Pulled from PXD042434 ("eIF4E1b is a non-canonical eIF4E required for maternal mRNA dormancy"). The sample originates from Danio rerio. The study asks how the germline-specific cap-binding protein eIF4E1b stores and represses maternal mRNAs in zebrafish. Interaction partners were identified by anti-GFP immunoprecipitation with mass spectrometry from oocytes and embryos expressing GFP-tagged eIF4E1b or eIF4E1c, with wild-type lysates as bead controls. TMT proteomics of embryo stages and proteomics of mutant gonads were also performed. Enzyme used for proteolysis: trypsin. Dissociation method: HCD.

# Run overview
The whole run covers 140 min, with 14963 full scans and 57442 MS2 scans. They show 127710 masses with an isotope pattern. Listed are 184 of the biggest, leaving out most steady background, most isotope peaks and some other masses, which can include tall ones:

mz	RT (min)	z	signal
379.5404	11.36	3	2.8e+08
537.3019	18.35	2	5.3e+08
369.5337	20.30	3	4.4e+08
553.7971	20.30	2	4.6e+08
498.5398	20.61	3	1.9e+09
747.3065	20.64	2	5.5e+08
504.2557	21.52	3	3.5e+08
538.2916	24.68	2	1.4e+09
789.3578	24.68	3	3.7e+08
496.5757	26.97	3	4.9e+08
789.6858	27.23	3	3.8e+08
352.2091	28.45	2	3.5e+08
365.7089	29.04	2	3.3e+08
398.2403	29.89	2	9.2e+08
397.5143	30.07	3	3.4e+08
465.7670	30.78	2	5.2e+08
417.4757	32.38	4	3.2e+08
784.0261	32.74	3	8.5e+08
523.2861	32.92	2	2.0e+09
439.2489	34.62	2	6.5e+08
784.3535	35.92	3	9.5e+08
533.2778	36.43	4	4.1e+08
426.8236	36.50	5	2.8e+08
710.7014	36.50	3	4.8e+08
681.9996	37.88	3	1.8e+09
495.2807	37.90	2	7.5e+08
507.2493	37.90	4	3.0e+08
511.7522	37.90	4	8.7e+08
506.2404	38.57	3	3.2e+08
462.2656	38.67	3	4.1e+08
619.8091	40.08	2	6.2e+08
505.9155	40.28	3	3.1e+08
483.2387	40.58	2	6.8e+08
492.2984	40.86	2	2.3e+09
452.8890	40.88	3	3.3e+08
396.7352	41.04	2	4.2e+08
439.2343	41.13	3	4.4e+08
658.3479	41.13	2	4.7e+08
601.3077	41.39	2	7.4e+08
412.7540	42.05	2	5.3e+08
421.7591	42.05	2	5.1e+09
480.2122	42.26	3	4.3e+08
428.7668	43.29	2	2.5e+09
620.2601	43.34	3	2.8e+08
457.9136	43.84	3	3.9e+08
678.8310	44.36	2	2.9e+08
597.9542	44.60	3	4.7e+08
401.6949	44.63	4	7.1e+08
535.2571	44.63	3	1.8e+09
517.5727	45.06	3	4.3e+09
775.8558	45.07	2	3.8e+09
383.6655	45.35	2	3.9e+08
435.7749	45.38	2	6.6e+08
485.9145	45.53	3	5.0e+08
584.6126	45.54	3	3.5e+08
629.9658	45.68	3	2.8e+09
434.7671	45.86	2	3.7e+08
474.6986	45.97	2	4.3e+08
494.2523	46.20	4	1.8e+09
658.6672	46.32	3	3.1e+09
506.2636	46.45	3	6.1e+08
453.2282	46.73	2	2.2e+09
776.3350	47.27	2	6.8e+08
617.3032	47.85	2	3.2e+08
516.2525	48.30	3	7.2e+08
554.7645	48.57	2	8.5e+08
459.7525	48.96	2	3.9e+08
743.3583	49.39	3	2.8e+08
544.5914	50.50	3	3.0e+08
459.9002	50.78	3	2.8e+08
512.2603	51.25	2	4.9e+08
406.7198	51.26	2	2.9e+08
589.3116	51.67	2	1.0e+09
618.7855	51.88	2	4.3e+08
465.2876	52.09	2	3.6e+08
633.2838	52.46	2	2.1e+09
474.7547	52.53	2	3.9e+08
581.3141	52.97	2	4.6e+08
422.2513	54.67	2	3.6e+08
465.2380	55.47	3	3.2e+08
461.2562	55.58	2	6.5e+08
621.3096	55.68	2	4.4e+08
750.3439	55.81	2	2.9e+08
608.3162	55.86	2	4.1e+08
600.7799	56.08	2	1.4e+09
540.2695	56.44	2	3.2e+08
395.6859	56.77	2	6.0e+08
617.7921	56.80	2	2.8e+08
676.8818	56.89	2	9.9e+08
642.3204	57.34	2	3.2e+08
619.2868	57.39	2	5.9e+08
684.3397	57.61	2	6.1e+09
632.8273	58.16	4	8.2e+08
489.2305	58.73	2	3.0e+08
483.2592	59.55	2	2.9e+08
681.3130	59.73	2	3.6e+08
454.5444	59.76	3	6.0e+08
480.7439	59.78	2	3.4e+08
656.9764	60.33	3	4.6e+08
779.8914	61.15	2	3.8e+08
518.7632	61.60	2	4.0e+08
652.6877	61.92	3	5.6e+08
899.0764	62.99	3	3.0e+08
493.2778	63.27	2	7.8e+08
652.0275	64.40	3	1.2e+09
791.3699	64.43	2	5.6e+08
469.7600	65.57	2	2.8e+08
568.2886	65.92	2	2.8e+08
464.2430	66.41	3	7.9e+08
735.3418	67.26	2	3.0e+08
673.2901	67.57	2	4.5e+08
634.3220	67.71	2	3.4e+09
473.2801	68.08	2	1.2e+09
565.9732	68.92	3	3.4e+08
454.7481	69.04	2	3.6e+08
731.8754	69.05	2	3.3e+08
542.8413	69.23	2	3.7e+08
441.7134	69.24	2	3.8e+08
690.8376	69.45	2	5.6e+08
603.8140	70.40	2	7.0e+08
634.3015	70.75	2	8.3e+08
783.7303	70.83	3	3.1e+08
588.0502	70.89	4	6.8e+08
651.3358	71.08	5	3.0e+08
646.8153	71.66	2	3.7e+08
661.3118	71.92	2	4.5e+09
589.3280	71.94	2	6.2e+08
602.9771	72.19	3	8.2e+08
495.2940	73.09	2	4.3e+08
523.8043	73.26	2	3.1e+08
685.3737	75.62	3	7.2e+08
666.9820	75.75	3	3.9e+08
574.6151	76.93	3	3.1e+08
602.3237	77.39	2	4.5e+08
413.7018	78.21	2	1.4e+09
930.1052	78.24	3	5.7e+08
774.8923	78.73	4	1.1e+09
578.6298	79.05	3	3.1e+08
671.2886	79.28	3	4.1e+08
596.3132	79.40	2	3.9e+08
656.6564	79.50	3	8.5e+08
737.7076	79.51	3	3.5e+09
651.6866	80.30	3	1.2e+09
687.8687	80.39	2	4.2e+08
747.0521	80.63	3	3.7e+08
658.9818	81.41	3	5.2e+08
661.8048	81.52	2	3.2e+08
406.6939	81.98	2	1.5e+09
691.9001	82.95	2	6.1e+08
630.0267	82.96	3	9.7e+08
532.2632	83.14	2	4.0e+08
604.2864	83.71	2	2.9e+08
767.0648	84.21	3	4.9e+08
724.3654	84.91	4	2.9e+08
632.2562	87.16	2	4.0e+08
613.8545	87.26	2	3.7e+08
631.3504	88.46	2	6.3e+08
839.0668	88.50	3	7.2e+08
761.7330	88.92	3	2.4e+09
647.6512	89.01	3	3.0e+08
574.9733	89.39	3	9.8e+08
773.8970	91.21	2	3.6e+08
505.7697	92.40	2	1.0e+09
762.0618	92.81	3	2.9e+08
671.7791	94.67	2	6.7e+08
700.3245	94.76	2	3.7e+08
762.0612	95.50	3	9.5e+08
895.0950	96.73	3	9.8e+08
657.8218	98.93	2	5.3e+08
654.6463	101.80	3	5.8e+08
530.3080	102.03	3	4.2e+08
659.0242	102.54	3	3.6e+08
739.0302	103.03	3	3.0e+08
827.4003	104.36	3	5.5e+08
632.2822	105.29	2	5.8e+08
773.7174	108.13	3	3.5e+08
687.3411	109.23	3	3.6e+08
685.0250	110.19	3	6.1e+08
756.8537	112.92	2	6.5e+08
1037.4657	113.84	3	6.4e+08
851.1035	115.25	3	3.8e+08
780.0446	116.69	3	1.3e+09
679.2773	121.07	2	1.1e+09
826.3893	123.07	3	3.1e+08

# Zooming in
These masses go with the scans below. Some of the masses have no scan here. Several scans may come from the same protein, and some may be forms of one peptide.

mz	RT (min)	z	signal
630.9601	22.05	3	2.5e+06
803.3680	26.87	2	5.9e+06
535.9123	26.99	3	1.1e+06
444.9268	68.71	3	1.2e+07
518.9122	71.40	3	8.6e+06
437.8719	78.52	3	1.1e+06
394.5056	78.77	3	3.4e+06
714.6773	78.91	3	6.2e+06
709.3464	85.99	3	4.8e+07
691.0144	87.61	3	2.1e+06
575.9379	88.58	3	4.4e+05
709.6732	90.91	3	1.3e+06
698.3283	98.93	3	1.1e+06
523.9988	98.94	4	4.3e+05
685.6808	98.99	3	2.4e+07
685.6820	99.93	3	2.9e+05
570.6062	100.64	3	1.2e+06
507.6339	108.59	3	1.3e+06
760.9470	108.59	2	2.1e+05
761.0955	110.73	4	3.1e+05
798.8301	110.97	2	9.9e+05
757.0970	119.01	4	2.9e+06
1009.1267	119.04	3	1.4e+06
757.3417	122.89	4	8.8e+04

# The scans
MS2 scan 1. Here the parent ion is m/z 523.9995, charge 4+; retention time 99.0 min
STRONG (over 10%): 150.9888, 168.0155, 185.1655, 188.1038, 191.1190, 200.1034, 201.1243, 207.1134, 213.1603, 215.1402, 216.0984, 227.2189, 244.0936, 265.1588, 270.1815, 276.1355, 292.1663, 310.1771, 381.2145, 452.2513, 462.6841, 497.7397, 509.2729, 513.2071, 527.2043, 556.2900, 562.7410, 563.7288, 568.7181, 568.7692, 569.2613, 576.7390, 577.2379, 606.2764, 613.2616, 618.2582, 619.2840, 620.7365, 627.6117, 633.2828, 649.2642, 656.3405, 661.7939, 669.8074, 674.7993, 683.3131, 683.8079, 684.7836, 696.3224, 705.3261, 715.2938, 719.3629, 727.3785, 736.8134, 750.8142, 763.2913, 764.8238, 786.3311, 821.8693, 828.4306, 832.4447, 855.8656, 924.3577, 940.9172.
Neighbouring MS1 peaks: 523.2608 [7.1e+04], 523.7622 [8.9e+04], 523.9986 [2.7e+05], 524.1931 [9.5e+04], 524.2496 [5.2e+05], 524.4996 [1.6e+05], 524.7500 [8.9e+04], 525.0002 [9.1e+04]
Potential peptides:
- IVGLDQVAGMNETAFGAAYK plus a calcium ion in place of two protons (+37.947 Da), site not determined | good, 90%
Fragment annotation: {"185.1655": "a2", "200.1034": "int. GAA", "213.1603": "b2", "270.1815": "b3", "276.1355": "int. AFG", "292.1663": "y2-H2O", "310.1771": "y2", "381.2145": "y3", "452.2513": "y4", "509.2729": "y5", "649.2642": "y12++", "656.3405": "y6", "684.7836": "y13++", "727.3785": "y7", "828.4306": "y8", "855.8656": "y16++", "940.9172": "y18++"}

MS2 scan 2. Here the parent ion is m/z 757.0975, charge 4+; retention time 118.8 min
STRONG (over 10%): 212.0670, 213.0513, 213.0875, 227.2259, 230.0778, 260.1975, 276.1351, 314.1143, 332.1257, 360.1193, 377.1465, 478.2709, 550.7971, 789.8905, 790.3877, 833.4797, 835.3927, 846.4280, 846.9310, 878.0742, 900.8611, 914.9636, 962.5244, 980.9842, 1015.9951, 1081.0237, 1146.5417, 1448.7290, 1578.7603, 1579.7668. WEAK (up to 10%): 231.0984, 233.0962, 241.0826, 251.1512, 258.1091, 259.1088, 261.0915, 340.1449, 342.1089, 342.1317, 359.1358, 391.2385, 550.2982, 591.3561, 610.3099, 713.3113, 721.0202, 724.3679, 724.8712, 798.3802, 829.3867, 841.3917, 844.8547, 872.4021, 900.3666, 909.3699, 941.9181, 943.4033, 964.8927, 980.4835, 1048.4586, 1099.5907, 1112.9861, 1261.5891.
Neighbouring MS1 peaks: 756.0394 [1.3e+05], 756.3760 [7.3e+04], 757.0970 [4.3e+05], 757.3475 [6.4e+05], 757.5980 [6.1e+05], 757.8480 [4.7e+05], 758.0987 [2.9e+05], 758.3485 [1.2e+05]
Potential peptides:
- DNFQETMEAMHIMSFNHEEILSMLK | firm, 99%
Fragment annotation: {"212.0670": "b2-H2O", "213.0513": "b2-NH3", "213.0875": "int. ET-H2O", "230.0778": "b2", "231.0984": "int. ET", "233.0962": "int. TM", "251.1512": "int. HI", "258.1091": "int. QE", "260.1975": "y2", "261.0915": "int. ME", "276.1351": "int. FQ", "332.1257": "int. MEA", "340.1449": "int. AMH", "359.1358": "b3-H2O", "360.1193": "b3-NH3", "377.1465": "b3", "391.2385": "y3", "478.2709": "y4", "550.2982": "y9++", "591.3561": "y5", "610.3099": "y15+++", "724.3679": "y12++", "724.8712": "y12++ 13C", "789.8905": "y13++", "790.3877": "y13++ 13C", "833.4797": "y7", "846.4280": "y14++", "846.9310": "y14++ 13C", "914.9636": "y15++", "962.5244": "y8", "980.4835": "y16++", "980.9842": "y16++ 13C", "1015.9951": "y17++", "1099.5907": "y9", "1578.7603": "y13", "1579.7668": "y13 13C"}

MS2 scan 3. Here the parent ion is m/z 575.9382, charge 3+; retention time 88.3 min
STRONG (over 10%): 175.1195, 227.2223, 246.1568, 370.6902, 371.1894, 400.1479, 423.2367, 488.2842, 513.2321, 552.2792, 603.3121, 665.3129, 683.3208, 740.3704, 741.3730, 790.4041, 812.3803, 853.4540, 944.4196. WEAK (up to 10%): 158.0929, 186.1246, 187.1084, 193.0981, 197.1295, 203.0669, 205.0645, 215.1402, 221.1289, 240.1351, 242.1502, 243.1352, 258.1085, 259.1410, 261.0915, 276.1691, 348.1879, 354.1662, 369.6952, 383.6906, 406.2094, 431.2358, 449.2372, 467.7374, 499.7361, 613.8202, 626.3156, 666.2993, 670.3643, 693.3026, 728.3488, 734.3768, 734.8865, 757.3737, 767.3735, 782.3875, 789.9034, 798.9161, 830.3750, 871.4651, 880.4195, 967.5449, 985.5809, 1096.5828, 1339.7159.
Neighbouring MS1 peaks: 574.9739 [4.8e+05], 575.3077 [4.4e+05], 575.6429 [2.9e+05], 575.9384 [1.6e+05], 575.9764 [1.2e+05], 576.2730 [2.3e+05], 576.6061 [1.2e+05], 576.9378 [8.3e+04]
Potential peptides:
- LC[+45.9877]HLLGM[+15.9949]NVMEFTR | good, 90%
Fragment annotation: {"158.0929": "y1-NH3", "175.1195": "y1", "259.1410": "y2-NH3", "276.1691": "y2", "400.1479": "b3", "406.2094": "y3-NH3", "423.2367": "y3", "431.2358": "int. LLGM[+15.9949]", "513.2321": "b4", "552.2792": "y4", "626.3156": "b5", "666.2993": "y5-NH3", "683.3208": "y5", "782.3875": "y6", "830.3750": "b7", "880.4195": "b8-CH4SO", "944.4196": "b8"}
Further peaks fit a co-eluting peptide: KQELEEILHDLEAR, charge 3, m/z 574.97; its peaks: y2 246.1568, y4 488.2842, y5 603.3121, y6 740.3704, b6 757.3737, y7 853.4540

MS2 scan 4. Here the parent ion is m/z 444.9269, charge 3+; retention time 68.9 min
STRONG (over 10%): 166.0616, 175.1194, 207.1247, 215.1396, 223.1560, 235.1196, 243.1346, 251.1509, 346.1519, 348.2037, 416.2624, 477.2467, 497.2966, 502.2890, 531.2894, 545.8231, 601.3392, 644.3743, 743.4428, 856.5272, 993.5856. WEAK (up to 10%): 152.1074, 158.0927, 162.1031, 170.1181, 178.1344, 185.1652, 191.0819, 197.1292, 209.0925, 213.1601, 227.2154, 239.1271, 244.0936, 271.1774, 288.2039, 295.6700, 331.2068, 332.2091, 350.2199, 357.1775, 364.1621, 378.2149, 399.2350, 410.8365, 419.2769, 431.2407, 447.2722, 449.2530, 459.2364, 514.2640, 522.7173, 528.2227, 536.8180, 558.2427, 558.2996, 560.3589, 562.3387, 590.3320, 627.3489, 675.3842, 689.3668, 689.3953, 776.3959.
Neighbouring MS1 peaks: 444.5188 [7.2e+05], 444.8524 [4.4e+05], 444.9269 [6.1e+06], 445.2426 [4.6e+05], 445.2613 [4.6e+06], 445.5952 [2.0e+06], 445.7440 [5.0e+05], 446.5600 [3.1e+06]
Potential peptides:
- LEPHLVLDQLR | firm, 99%
Fragment annotation: {"158.0927": "y1-NH3", "175.1194": "y1", "185.1652": "int. LV-CO", "207.1247": "int. PH-CO", "213.1601": "int. LV", "215.1396": "a2", "223.1560": "int. HL-CO", "235.1196": "int. PH", "239.1271": "b4++", "243.1346": "b2", "244.0936": "int. DQ", "251.1509": "int. HL", "271.1774": "y2-NH3", "288.2039": "y2", "295.6700": "b5++", "346.1519": "int. EPH-H2O", "348.2037": "int. PHL", "350.2199": "int. HLV", "357.1775": "int. LDQ", "364.1621": "int. EPH", "399.2350": "y3-NH3", "416.2624": "y3", "447.2722": "int. PHLV", "449.2530": "a4", "459.2364": "b4-H2O", "477.2467": "b4", "497.2966": "y8++", "514.2640": "y4-NH3", "531.2894": "y4", "536.8180": "y9-H2O++", "545.8231": "y9++", "560.3589": "int. PHLVL", "562.3387": "a5", "590.3320": "b5", "601.3392": "y10-H2O++", "627.3489": "y5-NH3", "644.3743": "y5", "675.3842": "int. PHLVLD", "689.3953": "b6", "743.4428": "y6", "856.5272": "y7", "993.5856": "y8"}

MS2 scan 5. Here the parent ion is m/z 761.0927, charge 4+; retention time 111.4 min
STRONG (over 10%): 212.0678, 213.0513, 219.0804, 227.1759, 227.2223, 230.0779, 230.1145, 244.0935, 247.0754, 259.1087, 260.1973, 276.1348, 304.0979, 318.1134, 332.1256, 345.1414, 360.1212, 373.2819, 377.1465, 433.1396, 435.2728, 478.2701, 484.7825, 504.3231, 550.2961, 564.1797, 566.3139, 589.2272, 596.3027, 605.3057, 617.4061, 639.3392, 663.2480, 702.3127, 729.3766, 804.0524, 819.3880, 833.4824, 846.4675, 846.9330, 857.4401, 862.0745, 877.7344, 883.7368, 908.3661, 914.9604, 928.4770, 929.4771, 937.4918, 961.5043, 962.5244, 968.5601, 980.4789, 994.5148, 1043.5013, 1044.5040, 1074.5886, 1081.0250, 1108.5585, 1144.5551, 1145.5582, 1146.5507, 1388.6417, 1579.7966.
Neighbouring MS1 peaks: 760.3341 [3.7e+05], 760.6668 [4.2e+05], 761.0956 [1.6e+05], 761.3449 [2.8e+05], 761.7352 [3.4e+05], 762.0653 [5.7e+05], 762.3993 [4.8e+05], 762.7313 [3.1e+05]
Against scan 2, this peptide measures about 15.98 Da heavier. The peaks in common include scan 2's b3, y2, y4, y7, y8, y9++, y15++ and y16++.
Potential peptides:
- DNFQETM[+15.9949]EAMHIMSFNHEEILSMLK | fair, 75%
- DNFQETMEAM[+15.9949]HIMSFNHEEILSMLK | speculative, 15%
Fragment annotation for the leading candidate: {"212.0678": "b2-H2O", "213.0513": "b2-NH3", "230.0779": "b2", "260.1973": "y2", "332.1256": "int. EAM", "360.1212": "b3-NH3", "377.1465": "b3", "478.2701": "y4", "550.2961": "y9++", "833.4824": "y7", "914.9604": "y15++", "962.5244": "y8", "980.4789": "y16++"}
Further peaks fit a co-eluting peptide: DMGEMVTQDQTDAQYMFLR, charge 3, m/z 760.33; its peaks: b2 247.0754, b3 304.0979, b4 433.1396, y3 435.2728, b5 564.1797, y4 566.3139, b6 663.2480, y5 729.3766, y6 857.4401, y7 928.4770, y8 1043.5013, y9 1144.5551

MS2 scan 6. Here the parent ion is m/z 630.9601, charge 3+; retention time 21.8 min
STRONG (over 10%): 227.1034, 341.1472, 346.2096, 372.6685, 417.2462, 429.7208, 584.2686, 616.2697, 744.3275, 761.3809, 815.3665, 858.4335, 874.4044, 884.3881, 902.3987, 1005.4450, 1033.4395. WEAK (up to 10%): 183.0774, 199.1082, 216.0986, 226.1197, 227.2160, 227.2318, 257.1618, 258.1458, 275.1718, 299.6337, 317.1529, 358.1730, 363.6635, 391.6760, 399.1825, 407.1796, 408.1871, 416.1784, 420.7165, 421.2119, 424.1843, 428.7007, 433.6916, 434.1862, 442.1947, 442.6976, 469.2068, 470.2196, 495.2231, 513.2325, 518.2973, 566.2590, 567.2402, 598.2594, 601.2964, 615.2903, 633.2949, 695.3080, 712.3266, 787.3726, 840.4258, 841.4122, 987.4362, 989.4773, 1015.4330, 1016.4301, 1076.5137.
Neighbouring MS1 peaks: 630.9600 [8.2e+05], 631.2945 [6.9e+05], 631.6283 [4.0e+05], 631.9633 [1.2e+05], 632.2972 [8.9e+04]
Potential peptides:
- ERNTDQASMPENTAAQK | firm, 99%
Fragment annotation: {"199.1082": "int. PE-CO", "216.0986": "int. NT", "227.1034": "int. PE", "257.1618": "y2-H2O", "258.1458": "y2-NH3", "275.1718": "y2", "299.6337": "b5-H2O++", "341.1472": "int. PEN", "346.2096": "y3", "358.1730": "int. NTAA", "363.6635": "b6-H2O++", "372.6685": "b6++", "399.1825": "b7-H2O++", "408.1871": "b7++", "416.1784": "int. TDQA", "417.2462": "y4", "420.7165": "y8-H2O++", "421.2119": "y8-NH3++", "429.7208": "y8++", "442.1947": "int. PENT", "442.6976": "b8-H2O++", "513.2325": "int. PENTA", "518.2973": "y5", "584.2686": "int. PENTAA", "598.2594": "b5-H2O", "616.2697": "b5", "744.3275": "b6", "761.3809": "y7", "787.3726": "a7", "815.3665": "b7", "840.4258": "y8-H2O", "841.4122": "y8-NH3", "858.4335": "y8", "874.4044": "a8", "884.3881": "b8-H2O", "902.3987": "b8", "989.4773": "y9", "1005.4450": "a9", "1015.4330": "b9-H2O", "1016.4301": "b9-H2O 13C", "1033.4395": "b9", "1076.5137": "y10"}

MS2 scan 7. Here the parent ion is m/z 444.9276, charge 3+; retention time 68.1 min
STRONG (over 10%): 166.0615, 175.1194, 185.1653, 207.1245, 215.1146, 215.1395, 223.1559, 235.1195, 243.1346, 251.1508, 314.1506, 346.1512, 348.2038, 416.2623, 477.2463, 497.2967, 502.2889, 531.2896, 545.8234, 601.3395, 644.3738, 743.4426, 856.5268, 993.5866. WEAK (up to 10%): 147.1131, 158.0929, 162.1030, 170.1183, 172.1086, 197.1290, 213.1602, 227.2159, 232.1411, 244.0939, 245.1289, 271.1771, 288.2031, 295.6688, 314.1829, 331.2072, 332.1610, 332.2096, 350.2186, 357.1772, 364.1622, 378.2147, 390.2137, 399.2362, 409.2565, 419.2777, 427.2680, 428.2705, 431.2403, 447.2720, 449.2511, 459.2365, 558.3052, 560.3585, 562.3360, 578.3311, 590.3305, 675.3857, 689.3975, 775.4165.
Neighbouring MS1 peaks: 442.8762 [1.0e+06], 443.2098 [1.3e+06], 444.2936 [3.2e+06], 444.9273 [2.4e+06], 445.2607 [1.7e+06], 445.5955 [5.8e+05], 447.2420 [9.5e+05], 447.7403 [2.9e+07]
The same precursor as scan 4. The peaks in common include scan 4's y3, y4, y5, y6, y7, y8, y8++ and y9++.
Potential peptides:
- LEPHLVLDQLR | firm, 99%
Fragment annotation: {"158.0929": "y1-NH3", "175.1194": "y1", "185.1653": "int. LV-CO", "207.1245": "int. PH-CO", "213.1602": "int. LV", "215.1395": "a2", "223.1559": "int. HL-CO", "235.1195": "int. PH", "243.1346": "b2", "244.0939": "int. DQ", "251.1508": "int. HL", "271.1771": "y2-NH3", "288.2031": "y2", "295.6688": "b5++", "346.1512": "int. EPH-H2O", "348.2038": "int. PHL", "350.2186": "int. HLV", "357.1772": "int. LDQ", "364.1622": "int. EPH", "399.2362": "y3-NH3", "416.2623": "y3", "447.2720": "int. PHLV", "449.2511": "a4", "459.2365": "b4-H2O", "477.2463": "b4", "497.2967": "y8++", "531.2896": "y4", "545.8234": "y9++", "560.3585": "int. PHLVL", "562.3360": "a5", "590.3305": "b5", "601.3395": "y10-H2O++", "644.3738": "y5", "675.3857": "int. PHLVLD", "689.3975": "b6", "743.4426": "y6", "856.5268": "y7", "993.5866": "y8"}

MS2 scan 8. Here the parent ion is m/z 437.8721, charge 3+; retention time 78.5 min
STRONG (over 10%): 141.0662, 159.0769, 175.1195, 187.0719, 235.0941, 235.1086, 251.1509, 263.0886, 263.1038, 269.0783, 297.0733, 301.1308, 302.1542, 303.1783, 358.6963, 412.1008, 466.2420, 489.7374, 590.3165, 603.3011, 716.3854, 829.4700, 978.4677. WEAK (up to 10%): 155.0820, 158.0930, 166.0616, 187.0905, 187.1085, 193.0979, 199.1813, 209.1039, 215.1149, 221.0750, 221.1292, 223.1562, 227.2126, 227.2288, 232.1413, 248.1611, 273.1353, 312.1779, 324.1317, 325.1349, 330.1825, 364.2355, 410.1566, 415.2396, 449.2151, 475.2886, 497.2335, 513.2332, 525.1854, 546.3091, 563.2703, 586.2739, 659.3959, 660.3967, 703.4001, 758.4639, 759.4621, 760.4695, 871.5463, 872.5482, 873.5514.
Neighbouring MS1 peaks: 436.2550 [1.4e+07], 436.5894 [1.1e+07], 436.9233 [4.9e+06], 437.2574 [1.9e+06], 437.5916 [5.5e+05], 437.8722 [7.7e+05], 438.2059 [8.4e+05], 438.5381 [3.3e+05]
Potential peptides:
- ADFC[+45.9877]IIHYAGR | good, 90%
Fragment annotation: {"158.0930": "y1-NH3", "159.0769": "a2", "175.1195": "y1", "187.0719": "b2", "215.1149": "y2-NH3", "223.1562": "int. IH-CO", "232.1413": "y2", "235.0941": "int. C[+45.9877]I-CO", "235.1086": "int. YA", "251.1509": "int. IH", "263.0886": "int. C[+45.9877]I", "263.1038": "int. DF", "269.0783": "int. FC[+45.9877]-CO", "273.1353": "int. HY-CO", "297.0733": "int. FC[+45.9877]", "301.1308": "int. HY", "302.1542": "y5++", "303.1783": "y3", "358.6963": "y6++", "364.2355": "int. IIH", "410.1566": "int. FC[+45.9877]I", "412.1008": "int. DFC[+45.9877]", "415.2396": "y7++", "449.2151": "y4-NH3", "466.2420": "y4", "489.7374": "y8++", "513.2332": "int. C[+45.9877]IIH", "525.1854": "int. DFC[+45.9877]I", "563.2703": "y9++", "586.2739": "y5-NH3", "603.3011": "y5", "716.3854": "y6", "829.4700": "y7", "978.4677": "y8"}

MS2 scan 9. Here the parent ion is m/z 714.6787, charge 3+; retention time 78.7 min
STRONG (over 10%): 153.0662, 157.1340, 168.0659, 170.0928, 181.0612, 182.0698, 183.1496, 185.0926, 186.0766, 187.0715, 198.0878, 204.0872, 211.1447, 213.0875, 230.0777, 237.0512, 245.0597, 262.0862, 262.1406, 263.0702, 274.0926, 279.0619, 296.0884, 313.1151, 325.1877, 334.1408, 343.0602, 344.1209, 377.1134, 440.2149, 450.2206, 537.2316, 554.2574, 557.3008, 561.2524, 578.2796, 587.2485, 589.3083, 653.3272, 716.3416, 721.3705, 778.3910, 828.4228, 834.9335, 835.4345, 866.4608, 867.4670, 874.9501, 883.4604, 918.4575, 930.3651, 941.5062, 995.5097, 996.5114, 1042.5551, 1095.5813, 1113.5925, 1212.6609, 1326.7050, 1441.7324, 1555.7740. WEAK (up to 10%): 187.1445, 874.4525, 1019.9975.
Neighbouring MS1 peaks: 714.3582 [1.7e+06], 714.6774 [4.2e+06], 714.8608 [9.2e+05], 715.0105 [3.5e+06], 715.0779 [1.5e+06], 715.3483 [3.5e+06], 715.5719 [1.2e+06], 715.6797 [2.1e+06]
Potential peptides:
- NM[+15.9949]DPLNDNVATLLHQSTDK | firm, 99%
Fragment annotation: {"183.1496": "int. PL-CO", "185.0926": "int. DP-CO", "198.0878": "b2-CH4SO", "211.1447": "int. PL", "213.0875": "int. DP", "230.0777": "int. ND", "245.0597": "b2-NH3", "262.0862": "b2", "262.1406": "y2", "263.0702": "int. M[+15.9949]D", "313.1151": "b3-CH4SO", "325.1877": "int. PLN", "344.1209": "int. NDN", "377.1134": "b3", "440.2149": "int. DPLN", "450.2206": "y4", "554.2574": "int. PLNDN", "557.3008": "y10++", "561.2524": "y5-NH3", "578.2796": "y5", "587.2485": "b5", "589.3083": "y16+++", "653.3272": "int. PLNDNV", "721.3705": "y13++", "778.3910": "y14++", "828.4228": "y7", "834.9335": "y15++", "835.4345": "y15++ 13C", "874.4525": "y16-H2O++", "874.9501": "y16-NH3++", "883.4604": "y16++", "930.3651": "b8", "941.5062": "y8", "1042.5551": "y9", "1095.5813": "y10-H2O", "1113.5925": "y10", "1212.6609": "y11", "1326.7050": "y12", "1441.7324": "y13", "1555.7740": "y14"}

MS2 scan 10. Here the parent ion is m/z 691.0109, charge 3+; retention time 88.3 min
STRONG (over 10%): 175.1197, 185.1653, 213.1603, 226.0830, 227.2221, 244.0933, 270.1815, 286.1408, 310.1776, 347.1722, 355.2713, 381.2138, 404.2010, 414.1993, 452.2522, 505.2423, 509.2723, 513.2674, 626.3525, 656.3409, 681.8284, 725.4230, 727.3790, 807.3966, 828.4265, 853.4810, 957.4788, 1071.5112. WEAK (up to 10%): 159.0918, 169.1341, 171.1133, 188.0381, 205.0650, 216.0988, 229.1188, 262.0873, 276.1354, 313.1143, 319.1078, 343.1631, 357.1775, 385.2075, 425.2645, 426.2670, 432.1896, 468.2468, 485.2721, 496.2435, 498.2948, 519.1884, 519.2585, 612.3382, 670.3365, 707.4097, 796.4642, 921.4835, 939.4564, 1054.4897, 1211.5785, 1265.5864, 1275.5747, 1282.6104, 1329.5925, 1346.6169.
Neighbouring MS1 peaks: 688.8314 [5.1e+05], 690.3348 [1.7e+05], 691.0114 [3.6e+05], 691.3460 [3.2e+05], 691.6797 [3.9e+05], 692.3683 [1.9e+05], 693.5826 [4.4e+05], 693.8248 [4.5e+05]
Relative to scan 1, the neutral mass is about 21.96 Da lighter. The peaks in common include that scan's b3, y2, y3, y4, y5, y6, y7 and y8.
Potential peptides:
- IVGLDQVAGM[+15.9949]NETAFGAAYK | firm, 99%
Fragment annotation: {"171.1133": "int. GL", "185.1653": "a2", "205.0650": "int. GM[+15.9949]", "213.1603": "b2", "216.0988": "int. DQ-CO", "229.1188": "int. LD", "244.0933": "int. DQ", "262.0873": "int. M[+15.9949]N", "270.1815": "b3", "276.1354": "int. AFG", "286.1408": "int. GLD", "310.1776": "y2", "319.1078": "int. GM[+15.9949]N", "343.1631": "int. DQV", "347.1722": "int. AFGA", "357.1775": "int. LDQ", "381.2138": "y3", "385.2075": "int. VGLD", "414.1993": "int. GLDQ", "452.2522": "y4", "498.2948": "b5", "509.2723": "y5", "626.3525": "b6", "656.3409": "y6", "707.4097": "b7-H2O", "725.4230": "b7", "727.3790": "y7", "796.4642": "b8", "828.4265": "y8", "853.4810": "b9", "939.4564": "y9-H2O", "957.4788": "y9", "1054.4897": "y10-NH3", "1071.5112": "y10", "1211.5785": "y12-CH4SO", "1275.5747": "y12", "1282.6104": "y13-CH4SO", "1329.5925": "y13-NH3", "1346.6169": "y13"}

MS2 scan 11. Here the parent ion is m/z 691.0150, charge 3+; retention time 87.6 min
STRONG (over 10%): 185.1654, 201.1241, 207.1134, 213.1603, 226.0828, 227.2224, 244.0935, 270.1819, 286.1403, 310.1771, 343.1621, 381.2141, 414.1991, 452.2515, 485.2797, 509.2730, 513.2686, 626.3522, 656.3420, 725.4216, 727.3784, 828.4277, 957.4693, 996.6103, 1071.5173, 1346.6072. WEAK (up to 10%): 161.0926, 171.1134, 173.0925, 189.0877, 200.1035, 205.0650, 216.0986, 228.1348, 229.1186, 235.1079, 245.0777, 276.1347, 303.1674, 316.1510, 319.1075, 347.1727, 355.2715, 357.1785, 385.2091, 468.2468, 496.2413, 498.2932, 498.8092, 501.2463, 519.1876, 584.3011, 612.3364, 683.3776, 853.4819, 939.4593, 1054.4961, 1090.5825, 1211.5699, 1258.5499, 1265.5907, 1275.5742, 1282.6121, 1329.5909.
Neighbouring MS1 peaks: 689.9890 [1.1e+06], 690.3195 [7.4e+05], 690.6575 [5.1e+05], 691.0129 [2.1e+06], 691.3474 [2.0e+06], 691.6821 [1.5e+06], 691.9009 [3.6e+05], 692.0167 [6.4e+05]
The same precursor as scan 10. Shared peaks include that scan's y5, y6, y7, y8, y9, y10, y12 and y13.
Potential peptides:
- IVGLDQVAGM[+15.9949]NETAFGAAYK | firm, 99%
Fragment annotation: {"171.1134": "int. GL", "173.0925": "int. TA", "185.1654": "a2", "200.1035": "int. GAA", "201.1241": "int. LD-CO", "205.0650": "int. GM[+15.9949]", "207.1134": "int. AY-CO", "213.1603": "b2", "216.0986": "int. DQ-CO", "228.1348": "int. QV", "229.1186": "int. LD", "235.1079": "int. AY", "244.0935": "int. DQ", "270.1819": "b3", "276.1347": "int. AFG", "286.1403": "int. GLD", "310.1771": "y2", "319.1075": "int. GM[+15.9949]N", "343.1621": "int. DQV", "347.1727": "int. AFGA", "357.1785": "int. LDQ", "381.2141": "y3", "385.2091": "int. VGLD", "414.1991": "int. GLDQ", "452.2515": "y4", "498.2932": "b5", "509.2730": "y5", "626.3522": "b6", "656.3420": "y6", "725.4216": "b7", "727.3784": "y7", "828.4277": "y8", "853.4819": "b9", "939.4593": "y9-H2O", "957.4693": "y9", "1054.4961": "y10-NH3", "1071.5173": "y10", "1211.5699": "y12-CH4SO", "1258.5499": "y12-NH3", "1275.5742": "y12", "1282.6121": "y13-CH4SO", "1329.5909": "y13-NH3", "1346.6072": "y13"}

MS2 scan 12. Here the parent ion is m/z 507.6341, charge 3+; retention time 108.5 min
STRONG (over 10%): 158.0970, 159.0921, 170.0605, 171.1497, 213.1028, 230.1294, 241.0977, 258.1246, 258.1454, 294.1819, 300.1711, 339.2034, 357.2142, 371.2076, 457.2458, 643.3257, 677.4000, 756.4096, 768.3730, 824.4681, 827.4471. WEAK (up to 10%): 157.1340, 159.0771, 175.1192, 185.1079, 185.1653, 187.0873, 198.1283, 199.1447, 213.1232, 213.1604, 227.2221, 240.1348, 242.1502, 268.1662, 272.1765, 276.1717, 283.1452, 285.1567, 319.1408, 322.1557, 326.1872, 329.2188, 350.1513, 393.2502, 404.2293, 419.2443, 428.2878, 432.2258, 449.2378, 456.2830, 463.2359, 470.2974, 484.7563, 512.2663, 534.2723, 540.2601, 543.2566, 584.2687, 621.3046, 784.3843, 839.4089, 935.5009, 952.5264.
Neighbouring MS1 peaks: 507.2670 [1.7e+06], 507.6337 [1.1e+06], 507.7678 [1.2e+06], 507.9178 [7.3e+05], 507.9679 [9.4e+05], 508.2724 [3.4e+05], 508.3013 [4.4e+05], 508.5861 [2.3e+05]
Potential peptides:
- VVSAVLQFGNIVFK | firm, 99%
Fragment annotation: {"171.1497": "a2", "199.1447": "b2", "240.1348": "int. VSA-H2O", "258.1454": "int. VSA", "268.1662": "b3-H2O", "276.1717": "y2-H2O", "285.1567": "int. GNI", "294.1819": "y2", "319.1408": "int. FGN", "329.2188": "a4", "339.2034": "y6++", "357.2142": "b4", "393.2502": "y3", "428.2878": "a5", "432.2258": "int. FGNI", "456.2830": "b5", "677.4000": "y6", "824.4681": "y7", "935.5009": "y8-NH3", "952.5264": "y8"}
Further peaks fit a co-eluting peptide: SNDPVAVAFSDMLR, charge 3, m/z 507.92; its peaks: y1 175.1192, y3 419.2443, y4 534.2723, b6 584.2687, y5 621.3046, y6 768.3730, y7 839.4089

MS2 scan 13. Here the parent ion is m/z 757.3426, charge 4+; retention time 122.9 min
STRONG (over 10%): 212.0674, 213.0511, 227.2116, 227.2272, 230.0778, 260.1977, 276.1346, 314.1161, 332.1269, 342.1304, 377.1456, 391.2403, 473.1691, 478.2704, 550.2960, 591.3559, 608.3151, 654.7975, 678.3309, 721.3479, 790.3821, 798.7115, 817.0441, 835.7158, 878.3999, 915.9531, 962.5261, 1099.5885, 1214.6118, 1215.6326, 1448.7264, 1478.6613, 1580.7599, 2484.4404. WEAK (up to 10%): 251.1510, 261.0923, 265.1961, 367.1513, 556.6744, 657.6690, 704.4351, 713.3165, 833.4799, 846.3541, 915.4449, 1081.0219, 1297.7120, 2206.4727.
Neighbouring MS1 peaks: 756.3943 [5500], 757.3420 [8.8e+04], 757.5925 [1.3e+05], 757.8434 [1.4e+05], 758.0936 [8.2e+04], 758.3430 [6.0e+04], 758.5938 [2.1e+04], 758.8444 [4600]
Against scan 2, the neutral mass is about 0.98 Da heavier. The peaks in common include that scan's y2, y3, y4, y5, y7, y8, y9 and y9++. Shifted by that mass, divided by the ion's charge: scan 2's y13++ to 790.3821, y15++ to 915.4449.
Potential peptides:
- DNFQETMEAMHIMSFN[+0.9840]HEEILSMLK | firm, 99%
Fragment annotation: {"212.0674": "b2-H2O", "213.0511": "b2-NH3", "230.0778": "b2", "251.1510": "int. HI", "260.1977": "y2", "261.0923": "int. ME", "276.1346": "int. FQ", "314.1161": "int. MEA-H2O", "332.1269": "int. MEA", "377.1456": "b3", "391.2403": "y3", "478.2704": "y4", "550.2960": "y9++", "591.3559": "y5", "704.4351": "y6", "790.3821": "y13++", "833.4799": "y7", "915.4449": "y15++", "915.9531": "y15++ 13C", "962.5261": "y8", "1081.0219": "y18++", "1099.5885": "y9", "1214.6118": "y10", "1448.7264": "y12"}

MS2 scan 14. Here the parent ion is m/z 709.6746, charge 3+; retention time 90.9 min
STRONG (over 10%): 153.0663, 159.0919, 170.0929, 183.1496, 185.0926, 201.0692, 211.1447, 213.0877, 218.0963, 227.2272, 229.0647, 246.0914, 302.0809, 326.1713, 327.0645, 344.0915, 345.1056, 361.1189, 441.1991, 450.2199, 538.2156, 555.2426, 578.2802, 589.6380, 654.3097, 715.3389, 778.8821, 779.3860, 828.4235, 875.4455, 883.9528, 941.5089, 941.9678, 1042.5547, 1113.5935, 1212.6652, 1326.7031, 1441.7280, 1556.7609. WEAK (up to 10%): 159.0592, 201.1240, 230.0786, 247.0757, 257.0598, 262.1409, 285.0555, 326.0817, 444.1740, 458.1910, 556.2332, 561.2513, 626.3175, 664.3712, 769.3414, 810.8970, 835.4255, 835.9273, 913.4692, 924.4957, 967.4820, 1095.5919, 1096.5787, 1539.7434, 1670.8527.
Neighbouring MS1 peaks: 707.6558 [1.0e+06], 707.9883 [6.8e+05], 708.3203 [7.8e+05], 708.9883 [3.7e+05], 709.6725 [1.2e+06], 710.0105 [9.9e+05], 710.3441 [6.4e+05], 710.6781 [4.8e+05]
Relative to scan 9, the neutral mass is about 15.01 Da lighter. Recurring here: scan 9's y5, y7, y8, y9, y10, y11, y12 and y13.
Potential peptides:
- NMDPLN[+0.9840]DNVATLLHQSTDK | good, 90%
- NMDPLNDN[+0.9840]VATLLHQSTDK | speculative, 5%
Fragment annotation for the leading candidate: {"183.1496": "int. PL-CO", "185.0926": "int. DP-CO", "211.1447": "int. PL", "213.0877": "int. DP", "218.0963": "a2", "229.0647": "b2-NH3", "230.0786": "int. DN", "246.0914": "b2", "247.0757": "int. MD", "262.1409": "y2", "326.1713": "int. DPL", "344.0915": "b3-NH3", "345.1056": "int. N[+0.9840]DN", "361.1189": "b3", "441.1991": "int. DPLN[+0.9840]", "444.1740": "int. N[+0.9840]DNV", "450.2199": "y4", "458.1910": "int. LN[+0.9840]DN", "555.2426": "int. PLN[+0.9840]DN", "561.2513": "y5-NH3", "578.2802": "y5", "589.6380": "y16+++", "654.3097": "int. PLN[+0.9840]DNV", "715.3389": "y6", "778.8821": "y14++", "779.3860": "y14++ 13C", "828.4235": "y7", "835.4255": "y15++", "835.9273": "y15++ 13C", "875.4455": "y16-NH3++", "883.9528": "y16++", "941.5089": "y8", "1042.5547": "y9", "1095.5919": "y10-H2O", "1113.5935": "y10", "1212.6652": "y11", "1326.7031": "y12", "1441.7280": "y13", "1539.7434": "y14-NH3", "1556.7609": "y14"}

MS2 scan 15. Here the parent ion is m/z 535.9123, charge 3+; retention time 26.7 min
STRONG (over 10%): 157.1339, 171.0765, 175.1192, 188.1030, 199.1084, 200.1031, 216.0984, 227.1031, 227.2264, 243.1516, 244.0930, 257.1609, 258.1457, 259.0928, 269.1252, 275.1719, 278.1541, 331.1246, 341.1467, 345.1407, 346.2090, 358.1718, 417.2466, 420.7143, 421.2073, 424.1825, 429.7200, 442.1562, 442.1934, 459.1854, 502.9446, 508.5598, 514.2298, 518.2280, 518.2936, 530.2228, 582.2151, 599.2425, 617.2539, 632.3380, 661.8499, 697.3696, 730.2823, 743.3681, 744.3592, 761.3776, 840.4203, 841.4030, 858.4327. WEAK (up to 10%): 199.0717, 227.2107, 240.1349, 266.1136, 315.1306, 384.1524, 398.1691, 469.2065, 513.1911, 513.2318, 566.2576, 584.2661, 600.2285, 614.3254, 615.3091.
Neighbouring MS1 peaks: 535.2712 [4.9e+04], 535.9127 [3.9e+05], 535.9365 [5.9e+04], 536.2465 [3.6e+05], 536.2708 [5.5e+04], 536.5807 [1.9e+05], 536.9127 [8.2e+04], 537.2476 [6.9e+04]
Compared with scan 6, this peptide measures about 285.14 Da lighter. Recurring here: scan 6's y2, y3, y4, y5, y7, y8 and y8++. Moved by the same mass: that scan's b5 to 331.1246 (b3 here), b6 to 459.1854 (b4 here), b7 to 530.2228 (b5 here), b8 to 617.2539 (b6 here).
Potential peptides:
- NTDQASMPENTAAQK | firm, 99%
Fragment annotation: {"188.1030": "a2", "199.0717": "b2-NH3", "199.1084": "int. PE-CO", "200.1031": "int. QA", "216.0984": "b2", "227.1031": "int. PE", "244.0930": "int. DQ", "257.1609": "y2-H2O", "258.1457": "y2-NH3", "275.1719": "y2", "315.1306": "int. DQA", "331.1246": "b3", "341.1467": "int. PEN", "345.1407": "int. TDQ", "346.2090": "y3", "358.1718": "int. NTAA", "417.2466": "y4", "420.7143": "y8-H2O++", "421.2073": "y8-NH3++", "429.7200": "y8++", "442.1562": "b4-NH3", "442.1934": "int. PENT", "459.1854": "b4", "513.1911": "b5-NH3", "513.2318": "int. PENTA", "518.2936": "y5", "530.2228": "b5", "584.2661": "int. PENTAA", "599.2425": "b6-H2O", "600.2285": "b6-NH3", "614.3254": "y6-H2O", "615.3091": "y6-NH3", "617.2539": "b6", "632.3380": "y6", "730.2823": "b7-H2O", "743.3681": "y7-H2O", "744.3592": "y7-NH3", "761.3776": "y7", "840.4203": "y8-H2O", "841.4030": "y8-NH3", "858.4327": "y8"}

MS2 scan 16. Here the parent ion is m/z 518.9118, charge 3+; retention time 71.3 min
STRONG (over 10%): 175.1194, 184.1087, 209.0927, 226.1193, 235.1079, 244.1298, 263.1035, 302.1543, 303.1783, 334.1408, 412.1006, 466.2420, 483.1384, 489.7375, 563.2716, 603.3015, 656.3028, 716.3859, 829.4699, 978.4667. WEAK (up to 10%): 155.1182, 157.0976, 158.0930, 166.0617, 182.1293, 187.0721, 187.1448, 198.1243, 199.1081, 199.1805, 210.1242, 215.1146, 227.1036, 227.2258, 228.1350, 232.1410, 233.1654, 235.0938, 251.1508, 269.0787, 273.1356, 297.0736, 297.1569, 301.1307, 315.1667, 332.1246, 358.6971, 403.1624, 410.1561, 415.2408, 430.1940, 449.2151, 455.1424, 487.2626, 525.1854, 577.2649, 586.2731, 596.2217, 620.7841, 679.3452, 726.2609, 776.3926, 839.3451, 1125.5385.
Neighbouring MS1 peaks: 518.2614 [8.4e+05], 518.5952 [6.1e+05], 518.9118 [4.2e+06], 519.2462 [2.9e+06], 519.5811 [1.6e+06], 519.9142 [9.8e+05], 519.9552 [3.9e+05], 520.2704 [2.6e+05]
Relative to scan 8, the neutral mass is about 243.12 Da heavier. Recurring here: that scan's y5++, y6, y6++, y7, y7++, y8, y8++ and y9++. Moved by the same mass: scan 8's b2 to 430.1940 (b4 here).
Potential peptides:
- DKADFC[+45.9877]IIHYAGR | good, 90%
Fragment annotation: {"158.0930": "y1-NH3", "175.1194": "y1", "187.0721": "int. AD", "215.1146": "y2-NH3", "226.1193": "b2-H2O", "227.1036": "b2-NH3", "232.1410": "y2", "235.1079": "int. YA", "244.1298": "b2", "251.1508": "int. IH", "263.1035": "int. DF", "269.0787": "int. FC[+45.9877]-CO", "273.1356": "int. HY-CO", "297.0736": "int. FC[+45.9877]", "297.1569": "b3-H2O", "301.1307": "int. HY", "302.1543": "y5++", "303.1783": "y3", "315.1667": "b3", "334.1408": "int. ADF", "358.6971": "y6++", "410.1561": "int. FC[+45.9877]I", "412.1006": "int. DFC[+45.9877]", "415.2408": "y7++", "430.1940": "b4", "449.2151": "y4-NH3", "466.2420": "y4", "483.1384": "int. ADFC[+45.9877]", "489.7375": "y8++", "525.1854": "int. DFC[+45.9877]I", "563.2716": "y9++", "577.2649": "b5", "586.2731": "y5-NH3", "603.3015": "y5", "620.7841": "y10++", "656.3028": "y11++", "716.3859": "y6", "726.2609": "b6", "829.4699": "y7", "839.3451": "b7", "978.4667": "y8", "1125.5385": "y9"}

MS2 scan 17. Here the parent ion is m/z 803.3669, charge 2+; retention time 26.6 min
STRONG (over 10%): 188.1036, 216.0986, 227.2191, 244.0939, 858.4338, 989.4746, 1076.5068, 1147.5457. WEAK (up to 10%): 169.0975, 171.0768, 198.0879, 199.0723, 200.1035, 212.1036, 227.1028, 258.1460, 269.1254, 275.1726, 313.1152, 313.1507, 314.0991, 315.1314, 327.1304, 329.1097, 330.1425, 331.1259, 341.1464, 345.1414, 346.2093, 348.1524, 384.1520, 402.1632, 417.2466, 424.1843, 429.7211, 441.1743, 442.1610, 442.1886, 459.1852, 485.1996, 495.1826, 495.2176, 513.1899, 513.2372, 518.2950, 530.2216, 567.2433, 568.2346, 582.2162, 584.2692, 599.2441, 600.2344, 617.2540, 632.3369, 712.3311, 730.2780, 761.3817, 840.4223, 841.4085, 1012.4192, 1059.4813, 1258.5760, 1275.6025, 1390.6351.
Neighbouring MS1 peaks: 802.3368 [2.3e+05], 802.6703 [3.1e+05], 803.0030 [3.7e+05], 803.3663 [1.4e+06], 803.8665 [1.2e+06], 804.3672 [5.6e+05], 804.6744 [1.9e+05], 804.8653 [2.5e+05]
Same neutral mass as scan 15, in a different charge state and at about the same time. The peaks in common include scan 15's y2, y3, y4, y5, y6, y7, y8 and y8++.
Potential peptides:
- NTDQASMPENTAAQK | firm, 99%
Fragment annotation: {"188.1036": "a2", "198.0879": "b2-H2O", "199.0723": "b2-NH3", "200.1035": "int. QA", "216.0986": "b2", "227.1028": "int. PE", "244.0939": "int. DQ", "258.1460": "y2-NH3", "275.1726": "y2", "313.1152": "b3-H2O", "314.0991": "b3-NH3", "315.1314": "int. DQA", "327.1304": "int. TDQ-H2O", "331.1259": "b3", "341.1464": "int. PEN", "345.1414": "int. TDQ", "346.2093": "y3", "402.1632": "int. DQAS", "417.2466": "y4", "429.7211": "y8++", "441.1743": "b4-H2O", "442.1610": "b4-NH3", "459.1852": "b4", "513.1899": "b5-NH3", "518.2950": "y5", "530.2216": "b5", "584.2692": "int. PENTAA", "599.2441": "b6-H2O", "617.2540": "b6", "632.3369": "y6", "730.2780": "b7-H2O", "761.3817": "y7", "840.4223": "y8-H2O", "841.4085": "y8-NH3", "858.4338": "y8", "989.4746": "y9", "1059.4813": "y10-NH3", "1076.5068": "y10", "1147.5457": "y11", "1258.5760": "y12-NH3", "1275.6025": "y12", "1390.6351": "y13"}

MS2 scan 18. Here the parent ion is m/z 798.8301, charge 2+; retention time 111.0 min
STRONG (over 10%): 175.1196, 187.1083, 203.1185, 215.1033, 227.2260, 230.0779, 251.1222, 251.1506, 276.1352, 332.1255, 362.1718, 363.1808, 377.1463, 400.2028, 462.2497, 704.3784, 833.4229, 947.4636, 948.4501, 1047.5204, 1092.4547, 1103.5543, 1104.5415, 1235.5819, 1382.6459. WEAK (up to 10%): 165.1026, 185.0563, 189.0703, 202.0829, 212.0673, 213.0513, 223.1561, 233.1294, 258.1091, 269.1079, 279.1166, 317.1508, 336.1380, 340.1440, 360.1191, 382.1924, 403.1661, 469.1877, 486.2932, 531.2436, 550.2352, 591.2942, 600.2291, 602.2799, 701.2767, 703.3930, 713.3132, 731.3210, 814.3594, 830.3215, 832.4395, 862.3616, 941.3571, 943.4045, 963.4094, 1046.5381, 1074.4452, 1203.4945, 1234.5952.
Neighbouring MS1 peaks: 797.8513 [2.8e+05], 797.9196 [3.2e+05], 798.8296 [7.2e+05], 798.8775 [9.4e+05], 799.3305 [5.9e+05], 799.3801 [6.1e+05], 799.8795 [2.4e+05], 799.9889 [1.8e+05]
Potential peptides:
- DNFQETMEAMHIM | firm, 99%
Fragment annotation: {"202.0829": "a2", "212.0673": "b2-H2O", "213.0513": "b2-NH3", "230.0779": "b2", "360.1191": "b3-NH3", "377.1463": "b3", "382.1924": "y3-H2O", "400.2028": "y3", "531.2436": "y4", "602.2799": "y5", "713.3132": "y6-H2O", "731.3210": "y6", "862.3616": "y7", "963.4094": "y8", "1074.4452": "y9-H2O", "1092.4547": "y9", "1203.4945": "y10-NH3"}

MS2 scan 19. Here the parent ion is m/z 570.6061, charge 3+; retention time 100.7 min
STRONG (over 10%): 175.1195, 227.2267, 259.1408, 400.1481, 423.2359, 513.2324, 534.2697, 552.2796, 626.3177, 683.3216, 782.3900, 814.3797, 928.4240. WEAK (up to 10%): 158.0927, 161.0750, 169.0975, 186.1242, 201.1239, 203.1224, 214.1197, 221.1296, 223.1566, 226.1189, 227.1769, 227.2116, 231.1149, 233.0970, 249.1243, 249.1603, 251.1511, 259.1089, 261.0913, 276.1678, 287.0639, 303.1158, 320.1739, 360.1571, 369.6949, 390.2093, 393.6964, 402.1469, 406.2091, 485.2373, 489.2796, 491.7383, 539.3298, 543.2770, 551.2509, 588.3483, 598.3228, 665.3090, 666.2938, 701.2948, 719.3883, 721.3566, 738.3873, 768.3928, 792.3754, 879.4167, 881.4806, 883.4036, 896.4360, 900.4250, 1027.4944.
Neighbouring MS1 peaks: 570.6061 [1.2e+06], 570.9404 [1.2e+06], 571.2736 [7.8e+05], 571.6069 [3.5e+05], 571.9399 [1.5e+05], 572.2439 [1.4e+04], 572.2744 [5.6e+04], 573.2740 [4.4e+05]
Against scan 3, this peptide measures about 16.00 Da lighter. Shared peaks include scan 3's b4, b5, y1, y2, y3, y4, y5 and y6. Moved by the same mass: scan 3's b7 to 814.3797, b8 to 928.4240.
Potential peptides:
- LC[+45.9877]HLLGMNVMEFTR | good, 90%
Fragment annotation: {"158.0927": "y1-NH3", "175.1195": "y1", "186.1242": "int. NV-CO", "203.1224": "int. VM-CO", "214.1197": "int. NV", "221.1296": "int. FT-CO", "223.1566": "int. HL-CO", "227.1769": "int. LL", "231.1149": "int. VM", "233.0970": "int. ME-CO", "249.1243": "int. FT", "251.1511": "int. HL", "259.1408": "y2-NH3", "261.0913": "int. ME", "276.1678": "y2", "287.0639": "int. C[+45.9877]H", "303.1158": "int. GMN", "360.1571": "int. VME", "400.1481": "b3", "406.2091": "y3-NH3", "423.2359": "y3", "485.2373": "a4", "513.2324": "b4", "534.2697": "y4-H2O", "552.2796": "y4", "598.3228": "a5", "626.3177": "b5", "665.3090": "y5-H2O", "666.2938": "y5-NH3", "683.3216": "y5", "782.3900": "y6", "814.3797": "b7", "896.4360": "y7", "900.4250": "a8", "928.4240": "b8", "1027.4944": "b9"}

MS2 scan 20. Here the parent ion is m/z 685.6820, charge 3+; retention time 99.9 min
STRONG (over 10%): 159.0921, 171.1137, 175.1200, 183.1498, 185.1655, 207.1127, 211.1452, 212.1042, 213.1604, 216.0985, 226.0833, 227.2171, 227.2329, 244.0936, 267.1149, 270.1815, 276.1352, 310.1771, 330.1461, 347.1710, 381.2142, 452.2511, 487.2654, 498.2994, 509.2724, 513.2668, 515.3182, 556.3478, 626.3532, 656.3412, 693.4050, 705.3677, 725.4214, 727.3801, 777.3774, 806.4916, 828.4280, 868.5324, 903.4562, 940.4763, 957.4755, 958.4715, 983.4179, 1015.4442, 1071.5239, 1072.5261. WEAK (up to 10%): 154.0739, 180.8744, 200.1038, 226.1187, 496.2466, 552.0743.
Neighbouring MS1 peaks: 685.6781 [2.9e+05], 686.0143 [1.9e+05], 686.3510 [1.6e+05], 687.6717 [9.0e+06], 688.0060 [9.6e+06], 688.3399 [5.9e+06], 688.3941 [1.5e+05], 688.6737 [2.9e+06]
Compared with scan 10, this peptide measures about 15.99 Da lighter. Recurring here: scan 10's y3, y4, y5, y6, y7, y8, y9 and y10.
Potential peptides:
- IVGLDQVAGMNETAFGAAYK | firm, 99%
Fragment annotation: {"171.1137": "int. GL", "185.1655": "a2", "200.1038": "int. GAA", "213.1604": "b2", "216.0985": "int. DQ-CO", "244.0936": "int. DQ", "270.1815": "b3", "276.1352": "int. AFG", "310.1771": "y2", "347.1710": "int. AFGA", "381.2142": "y3", "452.2511": "y4", "509.2724": "y5", "626.3532": "b6", "656.3412": "y6", "725.4214": "b7", "727.3801": "y7", "828.4280": "y8", "957.4755": "y9", "1071.5239": "y10"}

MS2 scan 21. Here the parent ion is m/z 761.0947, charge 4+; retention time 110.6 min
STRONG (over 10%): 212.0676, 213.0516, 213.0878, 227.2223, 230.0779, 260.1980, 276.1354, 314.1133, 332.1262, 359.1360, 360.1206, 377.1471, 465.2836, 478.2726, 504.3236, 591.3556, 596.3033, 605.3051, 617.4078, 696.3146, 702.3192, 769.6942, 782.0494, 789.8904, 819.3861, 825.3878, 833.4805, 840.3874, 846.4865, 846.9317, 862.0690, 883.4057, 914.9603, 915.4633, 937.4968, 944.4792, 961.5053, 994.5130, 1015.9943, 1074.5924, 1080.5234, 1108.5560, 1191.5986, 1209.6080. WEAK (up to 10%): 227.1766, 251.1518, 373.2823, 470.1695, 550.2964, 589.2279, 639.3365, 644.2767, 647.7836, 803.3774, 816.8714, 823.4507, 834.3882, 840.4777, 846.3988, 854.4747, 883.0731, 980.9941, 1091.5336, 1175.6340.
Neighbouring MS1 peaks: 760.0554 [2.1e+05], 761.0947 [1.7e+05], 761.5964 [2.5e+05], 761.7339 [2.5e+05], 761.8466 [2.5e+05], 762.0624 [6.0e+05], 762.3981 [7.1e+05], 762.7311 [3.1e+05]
Compared with scan 2, this peptide measures about 15.99 Da heavier. Recurring here: scan 2's y2, y4, y5, y7, y9++, y13++, y15++ and y17++.
Potential peptides:
- DNFQETM[+15.9949]EAMHIMSFNHEEILSMLK | good, 95%
Fragment annotation: {"212.0676": "b2-H2O", "213.0516": "b2-NH3", "230.0779": "b2", "260.1980": "y2", "332.1262": "int. EAM", "359.1360": "b3-H2O", "360.1206": "b3-NH3", "377.1471": "b3", "478.2726": "y4", "550.2964": "y9++", "591.3556": "y5", "769.6942": "y19+++", "789.8904": "y13++", "803.3774": "y20+++", "833.4805": "y7", "846.3988": "y21+++", "914.9603": "y15++", "915.4633": "y15++ 13C", "1015.9943": "y17++", "1080.5234": "y18++"}

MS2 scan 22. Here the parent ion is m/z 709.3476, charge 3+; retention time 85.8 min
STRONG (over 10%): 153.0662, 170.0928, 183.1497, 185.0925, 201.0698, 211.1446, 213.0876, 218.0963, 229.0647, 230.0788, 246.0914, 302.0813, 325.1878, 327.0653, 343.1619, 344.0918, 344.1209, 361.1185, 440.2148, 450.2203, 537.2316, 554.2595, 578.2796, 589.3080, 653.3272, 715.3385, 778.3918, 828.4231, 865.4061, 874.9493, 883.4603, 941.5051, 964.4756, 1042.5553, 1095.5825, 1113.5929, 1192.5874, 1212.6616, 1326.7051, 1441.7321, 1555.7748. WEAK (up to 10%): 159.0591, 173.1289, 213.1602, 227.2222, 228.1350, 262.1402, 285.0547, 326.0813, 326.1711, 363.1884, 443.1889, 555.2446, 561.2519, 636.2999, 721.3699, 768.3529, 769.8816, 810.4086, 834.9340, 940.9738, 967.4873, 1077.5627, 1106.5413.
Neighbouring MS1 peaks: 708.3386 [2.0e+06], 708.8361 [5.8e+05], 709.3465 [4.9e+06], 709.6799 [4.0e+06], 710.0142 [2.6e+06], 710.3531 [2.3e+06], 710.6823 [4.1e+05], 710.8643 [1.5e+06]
Compared with scan 14, this peptide measures about 0.98 Da lighter. The peaks in common include scan 14's y6, y7, y8, y9, y10, y11, y12 and y13. Shifted by that mass, divided by the ion's charge: scan 14's y14 to 1555.7748, y14++ to 778.3918, y15++ to 834.9340, y16++ to 883.4603, y16+++ to 589.3080.
Potential peptides:
- NMDPLNDNVATLLHQSTDK | firm, 99%
Fragment annotation: {"183.1497": "int. PL-CO", "185.0925": "int. DP-CO", "211.1446": "int. PL", "213.0876": "int. DP", "218.0963": "a2", "228.1350": "int. LN", "229.0647": "b2-NH3", "230.0788": "int. ND", "246.0914": "b2", "262.1402": "y2", "325.1878": "int. PLN", "326.1711": "int. DPL", "343.1619": "int. LND", "344.0918": "b3-NH3", "344.1209": "int. NDN", "361.1185": "b3", "363.1884": "y3", "440.2148": "int. DPLN", "443.1889": "int. NDNV", "450.2203": "y4", "554.2595": "int. PLNDN", "561.2519": "y5-NH3", "578.2796": "y5", "589.3080": "y16+++", "653.3272": "int. PLNDNV", "715.3385": "y6", "721.3699": "y13++", "769.8816": "y14-NH3++", "778.3918": "y14++", "810.4086": "y7-H2O", "828.4231": "y7", "834.9340": "y15++", "874.9493": "y16-NH3++", "883.4603": "y16++", "940.9738": "y17++", "941.5051": "y8", "1042.5553": "y9", "1095.5825": "y10-H2O", "1113.5929": "y10", "1212.6616": "y11", "1326.7051": "y12", "1441.7321": "y13", "1555.7748": "y14"}

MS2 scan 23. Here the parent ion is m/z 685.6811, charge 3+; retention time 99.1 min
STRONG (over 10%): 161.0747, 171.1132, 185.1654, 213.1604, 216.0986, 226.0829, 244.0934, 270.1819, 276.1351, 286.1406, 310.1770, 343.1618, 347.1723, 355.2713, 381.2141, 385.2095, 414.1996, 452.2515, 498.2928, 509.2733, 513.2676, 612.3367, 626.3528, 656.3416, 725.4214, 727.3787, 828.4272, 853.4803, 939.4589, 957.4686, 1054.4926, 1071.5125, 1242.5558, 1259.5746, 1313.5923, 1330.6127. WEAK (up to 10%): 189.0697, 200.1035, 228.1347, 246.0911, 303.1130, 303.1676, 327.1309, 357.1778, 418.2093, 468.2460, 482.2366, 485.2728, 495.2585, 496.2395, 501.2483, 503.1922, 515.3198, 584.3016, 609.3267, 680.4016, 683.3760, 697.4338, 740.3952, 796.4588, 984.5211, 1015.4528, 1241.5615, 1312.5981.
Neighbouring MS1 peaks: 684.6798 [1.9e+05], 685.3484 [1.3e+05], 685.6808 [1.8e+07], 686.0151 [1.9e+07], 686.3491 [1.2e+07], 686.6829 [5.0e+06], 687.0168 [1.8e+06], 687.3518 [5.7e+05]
The same precursor as scan 20. Shared peaks include that scan's y3, y4, y5, y6, y7, y8, y9 and y10.
Potential peptides:
- IVGLDQVAGMNETAFGAAYK | firm, 99%
Fragment annotation: {"161.0747": "int. GM-CO", "171.1132": "int. GL", "185.1654": "a2", "189.0697": "int. GM", "200.1035": "int. GAA", "213.1604": "b2", "216.0986": "int. DQ-CO", "228.1347": "int. QV", "244.0934": "int. DQ", "246.0911": "int. MN", "270.1819": "b3", "276.1351": "int. AFG", "286.1406": "int. GLD", "303.1130": "int. GMN", "310.1770": "y2", "343.1618": "int. DQV", "347.1723": "int. AFGA", "357.1778": "int. LDQ", "381.2141": "y3", "385.2095": "int. VGLD", "414.1996": "int. GLDQ", "452.2515": "y4", "498.2928": "b5", "509.2733": "y5", "609.3267": "b6-NH3", "626.3528": "b6", "656.3416": "y6", "725.4214": "b7", "727.3787": "y7", "796.4588": "b8", "828.4272": "y8", "853.4803": "b9", "939.4589": "y9-H2O", "957.4686": "y9", "984.5211": "b10", "1054.4926": "y10-NH3", "1071.5125": "y10", "1241.5615": "y12-H2O", "1242.5558": "y12-NH3", "1259.5746": "y12", "1312.5981": "y13-H2O", "1313.5923": "y13-NH3", "1330.6127": "y13"}

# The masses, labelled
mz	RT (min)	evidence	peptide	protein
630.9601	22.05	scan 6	ERNTDQASMPENTAAQK	myh10
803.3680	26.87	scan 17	NTDQASMPENTAAQK	myh10
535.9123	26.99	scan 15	NTDQASMPENTAAQK	myh10
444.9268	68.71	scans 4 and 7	LEPHLVLDQLR	myh10
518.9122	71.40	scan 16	DKADFC[+45.9877]IIHYAGR	myh10
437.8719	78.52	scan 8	ADFC[+45.9877]IIHYAGR	myh10
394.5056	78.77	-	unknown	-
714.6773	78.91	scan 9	NM[+15.9949]DPLNDNVATLLHQSTDK	myh10
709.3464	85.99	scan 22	NMDPLNDNVATLLHQSTDK	myh10
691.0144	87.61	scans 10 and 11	IVGLDQVAGM[+15.9949]NETAFGAAYK	myh10
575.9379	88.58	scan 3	LC[+45.9877]HLLGM[+15.9949]NVMEFTR	myh10
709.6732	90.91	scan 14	NMDPLN[+0.9840]DNVATLLHQSTDK (site uncertain)	myh10
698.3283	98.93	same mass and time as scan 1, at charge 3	IVGLDQVAGMNETAFGAAYK + a calcium ion in place of two protons (+37.947 Da) (site open)	myh10
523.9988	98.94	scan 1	IVGLDQVAGMNETAFGAAYK and a calcium ion in place of two protons (+37.947 Da), position not fixed by the fragments	myh10
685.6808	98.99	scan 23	IVGLDQVAGMNETAFGAAYK	myh10
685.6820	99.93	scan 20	IVGLDQVAGMNETAFGAAYK	myh10
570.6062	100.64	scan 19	LC[+45.9877]HLLGMNVMEFTR	myh10
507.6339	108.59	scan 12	VVSAVLQFGNIVFK	myh10
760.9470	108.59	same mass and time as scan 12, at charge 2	VVSAVLQFGNIVFK	myh10
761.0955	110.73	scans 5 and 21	DNFQETM[+15.9949]EAMHIMSFNHEEILSMLK	myh10
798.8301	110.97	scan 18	DNFQETMEAMHIM	myh10
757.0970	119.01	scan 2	DNFQETMEAMHIMSFNHEEILSMLK	myh10
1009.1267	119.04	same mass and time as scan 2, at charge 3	DNFQETMEAMHIMSFNHEEILSMLK	myh10
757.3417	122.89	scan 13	DNFQETMEAMHIMSFN[+0.9840]HEEILSMLK	myh10

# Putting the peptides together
- Scans 1, 2, 3, 4, 5, 6, 7, 8, 9, 10, 11, 12, 13, 14, 15, 16, 17, 18, 19, 20, 21, 22 and 23: 11 peptides of Myosin-10 isoform X1 (myh10, A0A8M3BA62). These scans cover residues 343-381, 383-413, 590-602, 614-632, 666-685 and 731-741 of its 2014 residues.